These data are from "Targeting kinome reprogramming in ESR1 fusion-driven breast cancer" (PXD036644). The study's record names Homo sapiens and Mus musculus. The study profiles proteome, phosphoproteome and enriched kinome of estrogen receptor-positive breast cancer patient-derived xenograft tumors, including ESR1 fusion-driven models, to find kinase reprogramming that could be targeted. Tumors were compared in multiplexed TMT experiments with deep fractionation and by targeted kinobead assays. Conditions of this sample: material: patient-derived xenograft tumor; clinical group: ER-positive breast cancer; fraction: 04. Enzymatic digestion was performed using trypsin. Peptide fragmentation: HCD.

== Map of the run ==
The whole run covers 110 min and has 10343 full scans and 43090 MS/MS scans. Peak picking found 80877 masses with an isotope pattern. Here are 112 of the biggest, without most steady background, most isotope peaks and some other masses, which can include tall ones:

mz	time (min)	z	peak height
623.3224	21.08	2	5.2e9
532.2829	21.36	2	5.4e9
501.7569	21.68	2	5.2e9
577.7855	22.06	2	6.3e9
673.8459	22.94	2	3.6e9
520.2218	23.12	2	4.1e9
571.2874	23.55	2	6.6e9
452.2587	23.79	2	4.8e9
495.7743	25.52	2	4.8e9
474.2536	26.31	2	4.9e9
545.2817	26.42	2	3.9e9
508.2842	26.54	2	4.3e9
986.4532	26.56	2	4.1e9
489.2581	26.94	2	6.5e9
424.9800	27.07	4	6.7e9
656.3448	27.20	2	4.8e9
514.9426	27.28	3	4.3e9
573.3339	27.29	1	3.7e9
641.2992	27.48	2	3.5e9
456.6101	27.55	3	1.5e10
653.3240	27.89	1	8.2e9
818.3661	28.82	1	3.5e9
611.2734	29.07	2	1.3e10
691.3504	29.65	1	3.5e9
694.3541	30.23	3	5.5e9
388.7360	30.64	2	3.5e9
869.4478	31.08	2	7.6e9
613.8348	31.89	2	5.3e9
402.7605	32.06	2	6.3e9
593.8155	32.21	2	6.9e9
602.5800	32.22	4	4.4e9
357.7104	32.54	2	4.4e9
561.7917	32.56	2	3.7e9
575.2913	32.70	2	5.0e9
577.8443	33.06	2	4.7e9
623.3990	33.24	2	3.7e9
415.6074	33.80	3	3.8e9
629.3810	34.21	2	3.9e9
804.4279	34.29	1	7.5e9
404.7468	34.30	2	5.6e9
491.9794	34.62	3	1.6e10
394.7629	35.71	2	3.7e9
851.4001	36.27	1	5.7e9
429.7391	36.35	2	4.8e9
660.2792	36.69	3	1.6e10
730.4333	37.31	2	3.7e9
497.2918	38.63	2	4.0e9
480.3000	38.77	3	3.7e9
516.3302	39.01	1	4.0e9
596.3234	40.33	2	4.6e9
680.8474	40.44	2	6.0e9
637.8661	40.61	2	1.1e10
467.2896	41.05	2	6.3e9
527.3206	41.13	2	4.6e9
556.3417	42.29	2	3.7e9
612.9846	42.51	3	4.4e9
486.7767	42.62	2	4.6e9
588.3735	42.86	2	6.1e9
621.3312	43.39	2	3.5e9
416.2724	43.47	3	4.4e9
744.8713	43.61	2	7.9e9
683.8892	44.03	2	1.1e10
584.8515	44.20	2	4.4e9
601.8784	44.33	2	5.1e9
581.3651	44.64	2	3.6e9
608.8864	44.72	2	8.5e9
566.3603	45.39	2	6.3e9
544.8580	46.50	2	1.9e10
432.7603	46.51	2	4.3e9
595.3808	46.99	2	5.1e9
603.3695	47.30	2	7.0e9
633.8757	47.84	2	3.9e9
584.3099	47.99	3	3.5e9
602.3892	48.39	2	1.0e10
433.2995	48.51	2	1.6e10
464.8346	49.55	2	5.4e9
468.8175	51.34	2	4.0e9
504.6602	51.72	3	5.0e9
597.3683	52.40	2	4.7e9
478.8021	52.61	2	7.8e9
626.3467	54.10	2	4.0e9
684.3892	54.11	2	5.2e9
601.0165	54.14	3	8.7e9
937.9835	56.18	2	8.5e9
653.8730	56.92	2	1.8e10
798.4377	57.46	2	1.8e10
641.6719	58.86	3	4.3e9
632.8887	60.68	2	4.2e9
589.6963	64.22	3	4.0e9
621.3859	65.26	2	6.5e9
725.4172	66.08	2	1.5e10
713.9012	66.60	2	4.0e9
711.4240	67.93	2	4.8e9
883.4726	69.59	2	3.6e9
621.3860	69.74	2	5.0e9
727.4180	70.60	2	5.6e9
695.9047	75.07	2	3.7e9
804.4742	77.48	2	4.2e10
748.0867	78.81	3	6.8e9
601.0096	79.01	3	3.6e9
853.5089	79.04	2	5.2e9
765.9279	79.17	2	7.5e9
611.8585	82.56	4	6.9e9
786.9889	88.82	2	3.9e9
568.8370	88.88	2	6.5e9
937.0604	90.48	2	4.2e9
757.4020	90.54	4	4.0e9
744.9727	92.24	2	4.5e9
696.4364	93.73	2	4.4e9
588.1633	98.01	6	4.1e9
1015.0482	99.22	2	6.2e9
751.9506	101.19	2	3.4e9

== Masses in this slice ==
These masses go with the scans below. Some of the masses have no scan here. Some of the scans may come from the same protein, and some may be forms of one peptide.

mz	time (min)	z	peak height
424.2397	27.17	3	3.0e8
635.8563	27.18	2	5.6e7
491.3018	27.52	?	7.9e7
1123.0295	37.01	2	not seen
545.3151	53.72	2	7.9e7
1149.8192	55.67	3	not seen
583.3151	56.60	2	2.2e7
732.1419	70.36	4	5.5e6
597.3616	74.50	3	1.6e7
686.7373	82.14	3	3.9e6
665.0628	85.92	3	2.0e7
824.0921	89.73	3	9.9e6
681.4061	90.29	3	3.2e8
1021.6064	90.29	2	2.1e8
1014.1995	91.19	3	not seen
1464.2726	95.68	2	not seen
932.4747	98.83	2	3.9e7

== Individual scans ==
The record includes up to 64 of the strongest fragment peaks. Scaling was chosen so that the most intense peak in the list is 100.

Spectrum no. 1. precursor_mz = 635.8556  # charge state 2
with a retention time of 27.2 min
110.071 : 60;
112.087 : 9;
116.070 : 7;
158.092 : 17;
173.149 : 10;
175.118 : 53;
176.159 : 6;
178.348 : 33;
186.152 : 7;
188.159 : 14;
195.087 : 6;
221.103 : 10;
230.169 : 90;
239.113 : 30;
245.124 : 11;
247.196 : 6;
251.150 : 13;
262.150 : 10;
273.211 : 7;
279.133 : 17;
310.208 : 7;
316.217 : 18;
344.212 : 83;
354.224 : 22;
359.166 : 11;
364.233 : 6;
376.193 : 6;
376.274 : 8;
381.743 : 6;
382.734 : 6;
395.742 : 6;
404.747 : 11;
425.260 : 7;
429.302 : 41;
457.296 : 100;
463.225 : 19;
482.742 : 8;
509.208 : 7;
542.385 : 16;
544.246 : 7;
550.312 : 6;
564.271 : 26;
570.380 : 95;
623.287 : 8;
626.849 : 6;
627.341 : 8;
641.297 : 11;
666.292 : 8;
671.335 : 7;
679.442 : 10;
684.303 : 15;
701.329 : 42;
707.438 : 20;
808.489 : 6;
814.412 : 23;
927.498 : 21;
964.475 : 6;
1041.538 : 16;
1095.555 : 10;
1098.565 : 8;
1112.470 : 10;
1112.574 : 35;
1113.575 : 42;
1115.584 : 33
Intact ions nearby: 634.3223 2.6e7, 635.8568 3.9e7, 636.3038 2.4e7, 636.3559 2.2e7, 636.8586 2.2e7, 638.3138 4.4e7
Assigned peaks: 175.118 is y1, 262.150 is y2, 376.193 is y3, 463.225 is y4, 564.271 is y5, 701.329 is y6, 814.412 is y7, 927.498 is y8, 344.212 is b1, 457.296 is b2, 570.380 is b3, 707.438 is b4, 354.224 is b4++, 808.489 is b5, 404.747 is b5++, 158.092 is y1-NH3, 245.124 is y2-NH3, 359.166 is y3-NH3, 684.303 is y6-NH3, 395.742 is b5-H2O++, 316.217 is a1, 429.302 is a2, 542.385 is a3, 679.442 is a4, 626.849 is prec-H2O++, 627.341 is prec-NH3++, 221.103 is internal HT-H2O, 239.113 is internal HT, 251.150 is internal IH, 364.233 is internal LIH, 110.071 is H immonium, 112.087 is R-NH3 immonium, 230.169 is whole tag
Peptide: (tmt)-NLIHTSNSR
Certainty: 99%

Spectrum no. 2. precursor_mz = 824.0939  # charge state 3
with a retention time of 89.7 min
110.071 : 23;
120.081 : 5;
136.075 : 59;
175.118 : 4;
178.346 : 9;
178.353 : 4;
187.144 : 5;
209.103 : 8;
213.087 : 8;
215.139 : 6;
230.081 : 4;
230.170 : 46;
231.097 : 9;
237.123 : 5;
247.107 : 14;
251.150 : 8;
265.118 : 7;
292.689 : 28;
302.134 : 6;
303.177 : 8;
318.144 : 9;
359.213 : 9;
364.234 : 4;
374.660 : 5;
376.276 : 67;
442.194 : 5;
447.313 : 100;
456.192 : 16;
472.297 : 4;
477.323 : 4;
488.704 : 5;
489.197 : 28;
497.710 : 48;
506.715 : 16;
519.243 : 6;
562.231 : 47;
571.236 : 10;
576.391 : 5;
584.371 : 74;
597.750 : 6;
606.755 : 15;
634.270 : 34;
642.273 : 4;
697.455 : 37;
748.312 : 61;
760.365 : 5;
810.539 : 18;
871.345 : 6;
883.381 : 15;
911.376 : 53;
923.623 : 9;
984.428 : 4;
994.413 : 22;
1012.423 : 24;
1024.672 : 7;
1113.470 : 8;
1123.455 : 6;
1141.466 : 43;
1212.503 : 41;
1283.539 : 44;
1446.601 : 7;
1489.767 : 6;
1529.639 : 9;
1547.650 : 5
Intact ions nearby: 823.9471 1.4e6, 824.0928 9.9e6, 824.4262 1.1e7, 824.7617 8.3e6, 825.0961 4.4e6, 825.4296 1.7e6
Assigned peaks: 376.276 is y1, 447.313 is y2, 584.371 is y3, 292.689 is y3++, 697.455 is y4, 810.539 is y5, 923.623 is y6, 1024.672 is y7, 359.213 is b1, 519.243 is b2, 634.270 is b3, 748.312 is b4, 911.376 is b5, 1012.423 is b6, 1141.466 is b7, 1212.503 is b8, 1283.539 is b9, 1446.601 is b10, 1547.650 is b11, 994.413 is b6-H2O, 1123.455 is b7-H2O, 1529.639 is b11-H2O, 883.381 is a5, 984.428 is a6, 1113.470 is a7, 187.144 is internal TL-CO, 209.103 is internal HA, 213.087 is internal TE-H2O, 215.139 is internal TL, 231.097 is internal TE, 237.123 is internal YT-CO, 247.107 is internal YT-H2O, 251.150 is internal LH, 265.118 is internal YT, 302.134 is internal TEA, 364.234 is internal LLH, 110.071 is H immonium, 136.075 is Y immonium, 230.170 is whole tag
Peptide: (tmt)-EC(cam)DNYTEAAYTLLLHAK(tmt)
Certainty: 99%

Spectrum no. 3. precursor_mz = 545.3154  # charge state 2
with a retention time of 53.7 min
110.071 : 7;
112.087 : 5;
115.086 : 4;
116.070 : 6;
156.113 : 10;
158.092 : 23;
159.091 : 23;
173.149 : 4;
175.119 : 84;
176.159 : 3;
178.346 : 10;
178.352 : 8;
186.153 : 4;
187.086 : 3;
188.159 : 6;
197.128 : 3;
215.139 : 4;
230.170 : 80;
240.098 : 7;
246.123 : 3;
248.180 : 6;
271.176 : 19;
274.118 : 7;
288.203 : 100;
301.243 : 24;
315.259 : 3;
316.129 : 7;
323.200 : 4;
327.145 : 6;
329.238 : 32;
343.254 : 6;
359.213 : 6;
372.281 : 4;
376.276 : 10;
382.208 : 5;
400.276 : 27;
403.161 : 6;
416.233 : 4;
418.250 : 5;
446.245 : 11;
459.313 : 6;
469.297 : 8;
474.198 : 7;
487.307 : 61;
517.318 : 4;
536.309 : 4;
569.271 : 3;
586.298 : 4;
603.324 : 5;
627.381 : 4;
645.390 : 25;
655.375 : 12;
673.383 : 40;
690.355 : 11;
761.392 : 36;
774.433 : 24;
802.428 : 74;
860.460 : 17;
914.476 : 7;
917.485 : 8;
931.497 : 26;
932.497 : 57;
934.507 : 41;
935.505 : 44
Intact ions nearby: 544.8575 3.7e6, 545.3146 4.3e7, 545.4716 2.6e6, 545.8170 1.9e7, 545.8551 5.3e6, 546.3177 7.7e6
Assigned peaks: 175.119 is y1, 288.203 is y2, 603.324 is y4, 690.355 is y5, 761.392 is y6, 329.238 is b1, 400.276 is b2, 487.307 is b3, 673.383 is b4, 802.428 is b5, 158.092 is y1-NH3, 271.176 is y2-NH3, 586.298 is y4-NH3, 469.297 is b3-H2O, 655.375 is b4-H2O, 301.243 is a1, 372.281 is a2, 459.313 is a3, 645.390 is a4, 774.433 is a5, 536.309 is prec-H2O++, 246.123 is internal SW-CO, 274.118 is internal SW, 316.129 is internal WE, 403.161 is internal SWE, 474.198 is internal ASWE, 112.087 is R-NH3 immonium, 159.091 is W immonium, 230.170 is whole tag
Peptide: (tmt)-VASWELR
Certainty: 99%

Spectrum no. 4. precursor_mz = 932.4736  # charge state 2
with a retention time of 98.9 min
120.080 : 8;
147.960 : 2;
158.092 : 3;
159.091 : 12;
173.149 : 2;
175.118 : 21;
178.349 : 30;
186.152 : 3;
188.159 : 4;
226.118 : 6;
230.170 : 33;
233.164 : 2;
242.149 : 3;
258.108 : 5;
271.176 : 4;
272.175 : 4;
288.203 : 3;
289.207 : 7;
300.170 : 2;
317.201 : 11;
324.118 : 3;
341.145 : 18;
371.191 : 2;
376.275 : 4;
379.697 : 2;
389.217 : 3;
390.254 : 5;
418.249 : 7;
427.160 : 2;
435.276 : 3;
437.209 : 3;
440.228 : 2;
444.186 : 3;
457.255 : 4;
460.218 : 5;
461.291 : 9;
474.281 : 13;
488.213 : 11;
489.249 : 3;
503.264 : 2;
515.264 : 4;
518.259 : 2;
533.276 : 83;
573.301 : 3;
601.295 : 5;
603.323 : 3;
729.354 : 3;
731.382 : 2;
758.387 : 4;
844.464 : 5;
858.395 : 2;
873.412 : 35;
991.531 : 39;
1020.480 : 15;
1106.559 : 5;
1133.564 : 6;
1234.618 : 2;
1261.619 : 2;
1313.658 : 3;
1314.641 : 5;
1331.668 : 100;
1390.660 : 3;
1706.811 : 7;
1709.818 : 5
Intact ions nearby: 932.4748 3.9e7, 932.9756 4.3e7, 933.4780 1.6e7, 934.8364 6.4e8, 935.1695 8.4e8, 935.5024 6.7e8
Assigned peaks: 175.118 is y1, 288.203 is y2, 474.281 is y3, 603.323 is y4, 731.382 is y5, 844.464 is y6, 991.531 is y7, 1106.559 is y8, 1234.618 is y9, 1331.668 is y10, 317.201 is b1, 418.249 is b2, 533.276 is b3, 758.387 is b5, 873.412 is b6, 1020.480 is b7, 1133.564 is b8, 1261.619 is b9, 1390.660 is b10, 158.092 is y1-NH3, 271.176 is y2-NH3, 457.255 is y3-NH3, 1313.658 is y10-H2O, 1314.641 is y10-NH3, 515.264 is b3-H2O, 289.207 is a1, 390.254 is a2, 226.118 is internal PQ, 242.149 is internal IQ, 258.108 is internal QE, 272.175 is internal WL-CO, 300.170 is internal WL, 341.145 is internal DPQ, 371.191 is internal IQE, 389.217 is internal FIQ, 444.186 is internal QEW, 488.213 is internal PQDF, 518.259 is internal FIQE, 601.295 is internal PQDFI, 729.354 is internal PQDFIQ, 120.080 is F immonium, 159.091 is W immonium, 230.170 is whole tag
Peptide: (tmt)-STDPQDFIQEWLR
Certainty: 99%

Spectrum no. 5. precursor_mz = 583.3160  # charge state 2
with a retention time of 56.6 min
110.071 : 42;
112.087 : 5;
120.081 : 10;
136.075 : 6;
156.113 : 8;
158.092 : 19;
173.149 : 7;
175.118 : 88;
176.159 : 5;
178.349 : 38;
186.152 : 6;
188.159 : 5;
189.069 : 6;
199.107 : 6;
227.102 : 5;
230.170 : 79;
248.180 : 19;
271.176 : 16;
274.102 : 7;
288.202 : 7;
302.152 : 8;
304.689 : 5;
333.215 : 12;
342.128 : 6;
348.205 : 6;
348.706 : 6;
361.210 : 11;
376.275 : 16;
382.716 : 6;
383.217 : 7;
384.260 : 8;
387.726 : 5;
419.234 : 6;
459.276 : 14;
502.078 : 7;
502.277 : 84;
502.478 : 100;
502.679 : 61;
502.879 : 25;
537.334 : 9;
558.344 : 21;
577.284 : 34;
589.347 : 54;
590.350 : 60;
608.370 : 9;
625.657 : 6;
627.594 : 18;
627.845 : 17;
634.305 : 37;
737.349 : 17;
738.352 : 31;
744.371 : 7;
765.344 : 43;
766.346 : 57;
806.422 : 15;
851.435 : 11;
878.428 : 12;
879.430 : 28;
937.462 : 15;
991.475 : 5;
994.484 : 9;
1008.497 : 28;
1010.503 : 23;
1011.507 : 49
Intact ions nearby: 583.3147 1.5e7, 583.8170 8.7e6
Assigned peaks: 175.118 is y1, 288.202 is y2, 589.347 is y5, 361.210 is b1, 577.284 is b3, 634.305 is b4, 765.344 is b5, 878.428 is b6, 158.092 is y1-NH3, 271.176 is y2-NH3, 384.260 is y3-NH3, 333.215 is a1, 737.349 is a5, 274.102 is internal TDG, 302.152 is internal GML, 112.087 is R-NH3 immonium, 230.170 is whole tag
Peptide: (tmt)-MTDGMLLR
Certainty: 99%

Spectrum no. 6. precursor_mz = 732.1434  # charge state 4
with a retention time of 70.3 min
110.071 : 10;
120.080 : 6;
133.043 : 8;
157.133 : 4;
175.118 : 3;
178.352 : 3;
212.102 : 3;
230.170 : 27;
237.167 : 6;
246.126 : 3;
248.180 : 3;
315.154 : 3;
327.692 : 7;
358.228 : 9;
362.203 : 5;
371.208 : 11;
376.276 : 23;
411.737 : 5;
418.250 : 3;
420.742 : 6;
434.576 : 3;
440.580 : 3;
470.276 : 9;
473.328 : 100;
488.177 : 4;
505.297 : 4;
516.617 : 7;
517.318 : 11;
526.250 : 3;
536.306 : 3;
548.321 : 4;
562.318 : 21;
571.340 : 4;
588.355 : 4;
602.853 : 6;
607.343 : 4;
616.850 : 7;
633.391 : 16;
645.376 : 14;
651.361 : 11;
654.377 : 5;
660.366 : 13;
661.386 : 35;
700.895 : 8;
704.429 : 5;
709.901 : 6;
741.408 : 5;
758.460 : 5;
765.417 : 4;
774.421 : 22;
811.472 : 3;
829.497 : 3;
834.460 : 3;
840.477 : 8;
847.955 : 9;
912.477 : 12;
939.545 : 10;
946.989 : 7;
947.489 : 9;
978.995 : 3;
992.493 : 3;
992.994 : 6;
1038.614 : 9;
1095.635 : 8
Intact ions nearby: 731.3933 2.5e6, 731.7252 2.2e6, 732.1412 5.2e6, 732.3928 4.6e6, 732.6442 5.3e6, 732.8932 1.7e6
Assigned peaks: 376.276 is y1, 473.328 is y2, 237.167 is y2++, 588.355 is y3, 645.376 is y4, 758.460 is y5, 829.497 is y6, 418.250 is b2, 517.318 is b3, 654.377 is b4, 327.692 is b4++, 741.408 is b5, 371.208 is b5++, 840.477 is b6, 420.742 is b6++, 939.545 is b7, 470.276 is b7++, 1038.614 is b8, 1095.635 is b9, 548.321 is b9++, 616.850 is b10++, 660.366 is b11++, 440.580 is b11+++, 709.901 is b12++, 774.421 is b13++, 516.617 is b13+++, 847.955 is b14++, 912.477 is b15++, 992.493 is b16++, 362.203 is b5-H2O++, 411.737 is b6-H2O++, 651.361 is b11-H2O++, 700.895 is b12-H2O++, 765.417 is b13-H2O++, 110.071 is H immonium, 120.080 is F immonium, 133.043 is C(cam) immonium, 230.170 is whole tag, 992.994 is b16++ isotope
Peptide: (tmt)-TSVHSVVVGHSVEFEC(cam)LALGDPK(tmt)
Certainty: 99%

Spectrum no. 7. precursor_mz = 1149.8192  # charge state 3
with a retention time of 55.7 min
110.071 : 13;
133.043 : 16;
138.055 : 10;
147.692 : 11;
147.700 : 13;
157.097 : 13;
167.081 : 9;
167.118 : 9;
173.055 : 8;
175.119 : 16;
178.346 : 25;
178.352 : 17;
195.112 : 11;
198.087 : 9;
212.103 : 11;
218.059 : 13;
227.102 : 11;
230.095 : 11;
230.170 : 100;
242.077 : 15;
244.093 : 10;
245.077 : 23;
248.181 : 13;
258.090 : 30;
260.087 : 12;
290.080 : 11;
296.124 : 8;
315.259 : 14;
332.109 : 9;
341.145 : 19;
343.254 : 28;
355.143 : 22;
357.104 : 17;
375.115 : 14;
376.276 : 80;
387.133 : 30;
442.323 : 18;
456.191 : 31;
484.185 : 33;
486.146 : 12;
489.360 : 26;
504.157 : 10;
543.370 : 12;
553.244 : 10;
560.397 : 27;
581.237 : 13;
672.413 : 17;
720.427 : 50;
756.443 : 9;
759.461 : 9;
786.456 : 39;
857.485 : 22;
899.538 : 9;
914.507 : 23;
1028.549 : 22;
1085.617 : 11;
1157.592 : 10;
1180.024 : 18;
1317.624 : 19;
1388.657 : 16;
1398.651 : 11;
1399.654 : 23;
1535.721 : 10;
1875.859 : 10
Assigned peaks: 376.276 is y1, 489.360 is y2, 560.397 is y3, 720.427 is y4, 857.485 is y5, 914.507 is y6, 1028.549 is y7, 1157.592 is y8, 1317.624 is y9, 1388.657 is y10, 1535.721 is y11, 1875.859 is y14, 1180.024 is y18++, 173.055 is b2, 260.087 is b3, 375.115 is b4, 504.157 is b5, 543.370 is y3-NH3, 242.077 is b3-H2O, 357.104 is b4-H2O, 486.146 is b5-H2O, 332.109 is internal SDE, 341.145 is internal EPN, 355.143 is internal PPC(cam), 387.133 is internal PC(cam)E, 484.185 is internal PPC(cam)E, 581.237 is internal PPPC(cam)E, 110.071 is H immonium, 133.043 is C(cam) immonium, 230.170 is whole tag
Peptide: DGSDELGC(cam)ASPPPC(cam)EPNEFAC(cam)ENGHC(cam)ALK(tmt)
Certainty: 99%

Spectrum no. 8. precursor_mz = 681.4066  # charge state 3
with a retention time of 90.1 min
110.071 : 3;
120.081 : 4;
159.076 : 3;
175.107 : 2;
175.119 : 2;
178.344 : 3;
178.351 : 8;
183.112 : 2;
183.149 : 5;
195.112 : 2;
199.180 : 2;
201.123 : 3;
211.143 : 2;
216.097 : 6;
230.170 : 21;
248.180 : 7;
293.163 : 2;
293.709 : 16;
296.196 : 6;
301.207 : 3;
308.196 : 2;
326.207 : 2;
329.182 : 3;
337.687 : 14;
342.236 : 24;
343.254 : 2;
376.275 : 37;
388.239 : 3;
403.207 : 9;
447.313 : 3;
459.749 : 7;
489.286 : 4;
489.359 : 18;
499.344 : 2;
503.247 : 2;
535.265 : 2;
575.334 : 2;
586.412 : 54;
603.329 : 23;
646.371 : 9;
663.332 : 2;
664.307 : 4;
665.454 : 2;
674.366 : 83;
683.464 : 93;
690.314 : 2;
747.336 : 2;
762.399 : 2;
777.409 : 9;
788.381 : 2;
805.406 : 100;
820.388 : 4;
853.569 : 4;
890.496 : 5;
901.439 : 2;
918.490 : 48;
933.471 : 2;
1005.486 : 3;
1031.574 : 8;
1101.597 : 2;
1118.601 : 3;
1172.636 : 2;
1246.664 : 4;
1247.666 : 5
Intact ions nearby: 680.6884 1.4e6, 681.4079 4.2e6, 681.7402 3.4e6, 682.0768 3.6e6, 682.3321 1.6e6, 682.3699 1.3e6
Assigned peaks: 376.275 is y1, 489.359 is y2, 586.412 is y3, 293.709 is y3++, 683.464 is y4, 342.236 is y4++, 853.569 is y6, 301.207 is b1, 388.239 is b2, 489.286 is b3, 603.329 is b4, 674.366 is b5, 805.406 is b6, 918.490 is b7, 1031.574 is b8, 1118.601 is b9, 1246.664 is b11, 665.454 is y4-H2O, 788.381 is b6-NH3, 575.334 is a4, 646.371 is a5, 777.409 is a6, 890.496 is a7, 159.076 is internal SA, 183.112 is internal IS-H2O, 183.149 is internal LP-CO, 195.112 is internal PP, 201.123 is internal IS, 211.143 is internal LP, 216.097 is internal TN, 308.196 is internal LPP, 329.182 is internal ISAG, 230.170 is whole tag, 1247.666 is b11 isotope
Peptide: (tmt)-ASTNAMLISAGLPPLK(tmt)
Certainty: 99%

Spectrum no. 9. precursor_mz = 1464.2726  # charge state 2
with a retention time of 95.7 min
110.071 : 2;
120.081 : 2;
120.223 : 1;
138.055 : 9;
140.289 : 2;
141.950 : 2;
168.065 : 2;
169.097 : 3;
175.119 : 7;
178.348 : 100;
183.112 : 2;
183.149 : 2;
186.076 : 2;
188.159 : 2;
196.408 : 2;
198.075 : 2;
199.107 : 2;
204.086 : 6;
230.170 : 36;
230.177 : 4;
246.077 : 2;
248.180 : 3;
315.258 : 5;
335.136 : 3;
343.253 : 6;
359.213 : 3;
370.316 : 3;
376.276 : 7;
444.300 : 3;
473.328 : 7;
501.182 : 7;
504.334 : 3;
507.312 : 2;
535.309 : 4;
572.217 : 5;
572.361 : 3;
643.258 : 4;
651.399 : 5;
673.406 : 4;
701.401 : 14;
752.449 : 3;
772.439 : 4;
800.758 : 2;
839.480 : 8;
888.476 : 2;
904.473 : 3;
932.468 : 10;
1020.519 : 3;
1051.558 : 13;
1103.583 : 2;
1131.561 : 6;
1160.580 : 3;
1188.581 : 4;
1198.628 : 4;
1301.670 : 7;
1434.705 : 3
Assigned peaks: 376.276 is y1, 504.334 is y2, 651.399 is y3, 752.449 is y4, 839.480 is y5, 1051.558 is y7, 1198.628 is y8, 343.253 is b1, 444.300 is b2, 572.361 is b4, 701.401 is b5, 772.439 is b6, 932.468 is b7, 1131.561 is b9, 1188.581 is b10, 1301.670 is b11, 315.258 is a1, 673.406 is a5, 904.473 is a7, 120.081 is F immonium, 230.170 is whole tag
Peptide: (tmt)-LTAGEAC(cam)AQGLVTEVFPDSTFQK(tmt)
Certainty: 90%

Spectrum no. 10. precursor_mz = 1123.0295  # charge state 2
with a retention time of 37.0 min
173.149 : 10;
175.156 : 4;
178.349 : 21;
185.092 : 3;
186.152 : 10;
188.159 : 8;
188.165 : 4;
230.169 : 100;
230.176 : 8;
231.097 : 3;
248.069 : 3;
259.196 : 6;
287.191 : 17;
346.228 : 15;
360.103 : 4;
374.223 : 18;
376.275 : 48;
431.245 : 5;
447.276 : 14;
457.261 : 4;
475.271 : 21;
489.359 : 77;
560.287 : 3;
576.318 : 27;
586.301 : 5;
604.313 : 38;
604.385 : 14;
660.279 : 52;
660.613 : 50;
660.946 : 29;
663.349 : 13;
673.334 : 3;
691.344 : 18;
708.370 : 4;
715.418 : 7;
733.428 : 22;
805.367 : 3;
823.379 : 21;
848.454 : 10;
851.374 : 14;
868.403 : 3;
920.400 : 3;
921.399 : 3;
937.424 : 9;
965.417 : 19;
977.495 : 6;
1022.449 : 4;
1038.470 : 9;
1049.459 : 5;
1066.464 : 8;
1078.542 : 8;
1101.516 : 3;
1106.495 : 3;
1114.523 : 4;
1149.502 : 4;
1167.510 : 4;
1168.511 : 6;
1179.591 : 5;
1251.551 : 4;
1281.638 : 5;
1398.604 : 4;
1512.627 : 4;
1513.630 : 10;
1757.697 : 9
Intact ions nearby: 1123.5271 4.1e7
Assigned peaks: 376.275 is y1, 489.359 is y2, 604.385 is y3, 733.428 is y4, 848.454 is y5, 977.495 is y6, 1078.542 is y7, 1179.591 is y8, 287.191 is b1, 374.223 is b2, 475.271 is b3, 604.313 is b4, 691.344 is b5, 851.374 is b6, 965.417 is b7, 1066.464 is b8, 1167.510 is b9, 1512.627 is b12, 715.418 is y4-H2O, 457.261 is b3-H2O, 586.301 is b4-H2O, 673.334 is b5-H2O, 1149.502 is b9-H2O, 259.196 is a1, 346.228 is a2, 447.276 is a3, 576.318 is a4, 663.349 is a5, 823.379 is a6, 937.424 is a7, 1038.470 is a8, 1114.523 is prec-NH3++, 231.097 is internal TE, 248.069 is internal SC(cam), 360.103 is internal DED, 230.169 is whole tag, 1168.511 is b9 isotope
Peptide: (tmt)-GSTESC(cam)NTTTEDEDLK(tmt)
Certainty: 99%

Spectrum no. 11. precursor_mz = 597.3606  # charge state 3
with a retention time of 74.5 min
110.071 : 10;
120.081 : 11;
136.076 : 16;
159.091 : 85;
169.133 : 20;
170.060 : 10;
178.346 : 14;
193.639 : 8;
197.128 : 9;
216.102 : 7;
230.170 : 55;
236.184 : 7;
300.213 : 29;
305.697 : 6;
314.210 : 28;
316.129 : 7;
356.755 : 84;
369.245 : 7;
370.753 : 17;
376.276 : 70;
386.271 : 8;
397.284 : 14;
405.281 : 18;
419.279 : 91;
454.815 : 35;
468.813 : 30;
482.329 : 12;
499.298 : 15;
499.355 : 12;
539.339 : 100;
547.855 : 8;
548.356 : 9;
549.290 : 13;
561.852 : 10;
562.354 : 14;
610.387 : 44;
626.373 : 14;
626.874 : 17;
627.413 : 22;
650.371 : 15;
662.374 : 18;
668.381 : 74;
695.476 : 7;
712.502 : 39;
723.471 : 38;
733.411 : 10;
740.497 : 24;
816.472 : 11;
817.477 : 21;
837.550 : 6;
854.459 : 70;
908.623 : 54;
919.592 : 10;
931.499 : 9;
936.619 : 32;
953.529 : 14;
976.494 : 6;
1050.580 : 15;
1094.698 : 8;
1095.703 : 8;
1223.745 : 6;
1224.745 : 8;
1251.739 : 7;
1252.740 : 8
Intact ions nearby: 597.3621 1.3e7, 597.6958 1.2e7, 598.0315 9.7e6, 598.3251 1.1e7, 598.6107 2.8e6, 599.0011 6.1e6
Assigned peaks: 376.276 is y1, 539.339 is y2, 668.381 is y3, 854.459 is y4, 953.529 is y5, 1050.580 is y6, 386.271 is b1, 193.639 is b1++, 499.355 is b2, 627.413 is b3, 314.210 is b3++, 740.497 is b4, 370.753 is b4++, 837.550 is b5, 419.279 is b5++, 936.619 is b6, 468.813 is b6++, 561.852 is b7++, 1251.739 is b8, 626.373 is b8++, 650.371 is y3-H2O, 482.329 is b2-NH3, 610.387 is b3-NH3, 305.697 is b3-NH3++, 723.471 is b4-NH3, 919.592 is b6-NH3, 712.502 is a4, 908.623 is a6, 1223.745 is a8, 169.133 is internal PV-CO, 197.128 is internal PV, 316.129 is internal WE, 136.076 is Y immonium, 159.091 is W immonium, 230.170 is whole tag, 562.354 is b7++ isotope, 626.874 is b8++ isotope, 1224.745 is a8 isotope, 1252.740 is b8 isotope
Peptide: (tmt)-RLQLPVWEYK(tmt)
Certainty: 99%
Likely interfering peptide: (tmt)-M(ox)TALAQDFAVGLGPR, 3+, precursor 597.99. Ions: 499.298 is y5, 549.290 is b3, 662.374 is b4, 733.411 is b5, 816.472 is y8, 931.499 is y9, 976.494 is b7

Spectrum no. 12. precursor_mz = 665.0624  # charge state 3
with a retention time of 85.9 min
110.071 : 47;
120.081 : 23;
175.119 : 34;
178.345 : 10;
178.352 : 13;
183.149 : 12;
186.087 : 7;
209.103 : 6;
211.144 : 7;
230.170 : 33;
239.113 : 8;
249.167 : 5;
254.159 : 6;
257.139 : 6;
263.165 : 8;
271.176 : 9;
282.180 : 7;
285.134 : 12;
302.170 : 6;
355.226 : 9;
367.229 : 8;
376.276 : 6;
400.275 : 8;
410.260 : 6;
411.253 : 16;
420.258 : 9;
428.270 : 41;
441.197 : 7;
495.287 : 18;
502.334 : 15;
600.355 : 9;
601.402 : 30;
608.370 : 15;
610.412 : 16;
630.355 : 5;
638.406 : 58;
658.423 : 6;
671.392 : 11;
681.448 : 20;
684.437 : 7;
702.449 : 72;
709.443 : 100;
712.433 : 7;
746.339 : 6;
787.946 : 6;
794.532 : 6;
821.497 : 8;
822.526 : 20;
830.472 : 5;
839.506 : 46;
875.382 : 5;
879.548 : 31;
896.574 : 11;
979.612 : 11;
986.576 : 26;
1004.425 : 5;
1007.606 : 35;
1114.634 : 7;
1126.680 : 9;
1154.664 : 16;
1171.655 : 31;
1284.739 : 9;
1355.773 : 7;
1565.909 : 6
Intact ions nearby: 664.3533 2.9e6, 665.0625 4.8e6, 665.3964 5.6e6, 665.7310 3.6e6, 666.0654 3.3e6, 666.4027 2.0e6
Assigned peaks: 175.119 is y1, 502.334 is y4, 601.402 is y5, 702.449 is y6, 839.506 is y7, 420.258 is y7++, 986.576 is y8, 1114.634 is y9, 1171.655 is y10, 1284.739 is y11, 1355.773 is y12, 1565.909 is y14, 428.270 is b2, 638.406 is b4, 709.443 is b5, 822.526 is b6, 879.548 is b7, 1007.606 is b8, 1154.664 is b9, 271.176 is y2-NH3, 684.437 is y6-H2O, 821.497 is y7-H2O, 411.253 is y7-H2O++, 410.260 is b2-H2O, 787.946 is b13-H2O++, 400.275 is a2, 610.412 is a4, 681.448 is a5, 794.532 is a6, 979.612 is a8, 1126.680 is a9, 183.149 is internal PL-CO, 186.087 is internal GQ, 211.144 is internal PL, 239.113 is internal HT, 257.139 is internal FH-CO, 282.180 is internal PLA, 285.134 is internal FH, 302.170 is internal TVT, 110.071 is H immonium, 120.081 is F immonium, 230.170 is whole tag
Peptide: (tmt)-PTPLALGQFHTVTLLR
Certainty: 99%

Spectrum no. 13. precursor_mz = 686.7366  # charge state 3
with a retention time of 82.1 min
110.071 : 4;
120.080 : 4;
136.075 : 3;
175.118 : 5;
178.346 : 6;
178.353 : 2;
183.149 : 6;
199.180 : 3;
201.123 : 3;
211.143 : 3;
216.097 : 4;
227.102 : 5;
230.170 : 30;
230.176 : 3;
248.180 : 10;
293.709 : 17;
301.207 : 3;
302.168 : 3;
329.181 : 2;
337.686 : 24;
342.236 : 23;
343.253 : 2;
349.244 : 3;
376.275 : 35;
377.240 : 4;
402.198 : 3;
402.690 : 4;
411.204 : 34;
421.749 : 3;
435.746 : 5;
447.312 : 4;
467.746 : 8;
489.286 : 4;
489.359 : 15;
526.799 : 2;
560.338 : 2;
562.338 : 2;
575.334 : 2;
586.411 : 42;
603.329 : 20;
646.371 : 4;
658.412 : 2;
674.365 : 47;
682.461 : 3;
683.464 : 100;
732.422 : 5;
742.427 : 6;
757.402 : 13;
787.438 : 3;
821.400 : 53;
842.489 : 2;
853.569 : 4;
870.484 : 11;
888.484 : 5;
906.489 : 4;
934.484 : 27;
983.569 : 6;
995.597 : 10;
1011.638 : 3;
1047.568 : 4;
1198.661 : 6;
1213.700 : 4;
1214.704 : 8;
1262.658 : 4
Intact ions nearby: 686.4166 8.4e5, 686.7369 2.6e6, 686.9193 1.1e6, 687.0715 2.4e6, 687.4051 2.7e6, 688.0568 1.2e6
Against scan 8, the neutral mass is about 15.99 Da heavier. Shared peaks include that scan's b5, y1, y2, y3, y3++, y4, y4++ and y6. Shifted by that mass: that scan's b6 to 821.400, b7 to 934.484, b8 to 1047.568, b11 to 1262.658.
Assigned peaks: 376.275 is y1, 489.359 is y2, 586.411 is y3, 293.709 is y3++, 683.464 is y4, 342.236 is y4++, 853.569 is y6, 1011.638 is y8, 301.207 is b1, 489.286 is b3, 603.329 is b4, 674.365 is b5, 821.400 is b6, 934.484 is b7, 1047.568 is b8, 1262.658 is b11, 757.402 is b6-CH4SO, 870.484 is b7-CH4SO, 983.569 is b8-CH4SO, 1198.661 is b11-CH4SO, 575.334 is a4, 646.371 is a5, 906.489 is a7, 183.149 is internal LP-CO, 201.123 is internal IS, 211.143 is internal LP, 216.097 is internal TN, 329.181 is internal ISAG, 230.170 is whole tag
Peptide: (tmt)-ASTNAM(ox)LISAGLPPLK(tmt)
Certainty: 99%

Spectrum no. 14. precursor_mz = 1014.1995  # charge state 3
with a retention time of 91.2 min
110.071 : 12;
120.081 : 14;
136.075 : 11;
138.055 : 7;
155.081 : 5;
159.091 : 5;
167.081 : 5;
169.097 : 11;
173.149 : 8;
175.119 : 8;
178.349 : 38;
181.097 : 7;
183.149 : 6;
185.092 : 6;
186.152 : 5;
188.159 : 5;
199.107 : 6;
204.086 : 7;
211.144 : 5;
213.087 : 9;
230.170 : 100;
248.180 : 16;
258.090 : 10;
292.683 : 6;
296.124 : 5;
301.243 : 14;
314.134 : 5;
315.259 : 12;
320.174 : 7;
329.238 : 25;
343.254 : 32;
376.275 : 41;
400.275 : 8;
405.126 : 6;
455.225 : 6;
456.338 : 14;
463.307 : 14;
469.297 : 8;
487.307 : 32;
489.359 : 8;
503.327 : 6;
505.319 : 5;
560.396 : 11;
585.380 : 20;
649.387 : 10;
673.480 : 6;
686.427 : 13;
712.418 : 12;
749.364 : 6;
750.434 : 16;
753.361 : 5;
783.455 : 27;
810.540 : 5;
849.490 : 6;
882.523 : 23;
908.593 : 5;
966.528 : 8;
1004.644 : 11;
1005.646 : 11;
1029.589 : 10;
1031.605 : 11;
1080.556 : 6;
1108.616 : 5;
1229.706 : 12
Assigned peaks: 376.275 is y1, 463.307 is y2, 649.387 is y3, 750.434 is y4, 1031.605 is y7, 1229.706 is y9, 329.238 is b1, 712.418 is b6, 783.455 is b7, 882.523 is b8, 1029.589 is b9, 301.243 is a1, 405.126 is internal PC(cam)M(ox), 455.225 is internal PAGSAA, 120.081 is F immonium, 136.075 is Y immonium, 159.091 is W immonium, 230.170 is whole tag
Peptide: (tmt)-VPAGSAAVFPC(cam)M(ox)ASGYPTPAITWSK(tmt)
Certainty: 90%

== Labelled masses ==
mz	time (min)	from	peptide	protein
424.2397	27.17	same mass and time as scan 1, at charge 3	(tmt)-NLIHTSNSR	Hspg2
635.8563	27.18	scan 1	(tmt)-NLIHTSNSR	Hspg2
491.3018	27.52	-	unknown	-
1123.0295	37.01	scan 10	(tmt)-GSTESC(cam)NTTTEDEDLK(tmt)	CAMK2G
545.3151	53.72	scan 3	(tmt)-VASWELR	SMARCD2 (or a close relative)
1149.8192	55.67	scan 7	DGSDELGC(cam)ASPPPC(cam)EPNEFAC(cam)ENGHC(cam)ALK(tmt)	Hspg2
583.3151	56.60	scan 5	(tmt)-MTDGMLLR	DHX15 (or a close relative)
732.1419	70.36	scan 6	(tmt)-TSVHSVVVGHSVEFEC(cam)LALGDPK(tmt)	Hspg2
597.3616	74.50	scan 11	(tmt)-RLQLPVWEYK(tmt)	DHX15
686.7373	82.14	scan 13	(tmt)-ASTNAM(ox)LISAGLPPLK(tmt)	DHX15
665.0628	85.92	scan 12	(tmt)-PTPLALGQFHTVTLLR	Hspg2
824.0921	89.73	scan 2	(tmt)-EC(cam)DNYTEAAYTLLLHAK(tmt)	DOCK1
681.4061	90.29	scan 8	(tmt)-ASTNAMLISAGLPPLK(tmt)	DHX15
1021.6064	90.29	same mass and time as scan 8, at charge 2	(tmt)-ASTNAMLISAGLPPLK(tmt)	DHX15
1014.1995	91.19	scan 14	(tmt)-VPAGSAAVFPC(cam)M(ox)ASGYPTPAITWSK(tmt)	Hspg2
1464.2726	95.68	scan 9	(tmt)-LTAGEAC(cam)AQGLVTEVFPDSTFQK(tmt)	ECI2
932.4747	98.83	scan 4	(tmt)-STDPQDFIQEWLR	SMARCD2

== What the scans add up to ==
- Scans 1, 6, 7, 12 and 14: 5 peptides of Basement membrane-specific heparan sulfate proteoglycan core protein (Hspg2, Q05793, Mus musculus). These scans cover residues 312-340, 1749-1757, 2816-2838, 2907-2931 and 3067-3082 of its 3707 residues.
- Scans 3 and 4: 2 peptides of SWI/SNF-related matrix-associated actin-dependent regulator of chromatin subfamily D member 2 (SMARCD2, Q92925, Homo sapiens). These scans cover residues 227-233 and 461-473 of its 531 residues. 1 of the peptides could also come from a close relative.
- Scans 5, 8, 11 and 13: 3 peptides of ATP-dependent RNA helicase DHX15 (DHX15, O43143, Homo sapiens). These scans cover residues 63-78, 134-143 and 236-243 of its 795 residues. 1 of the peptides could also come from a close relative.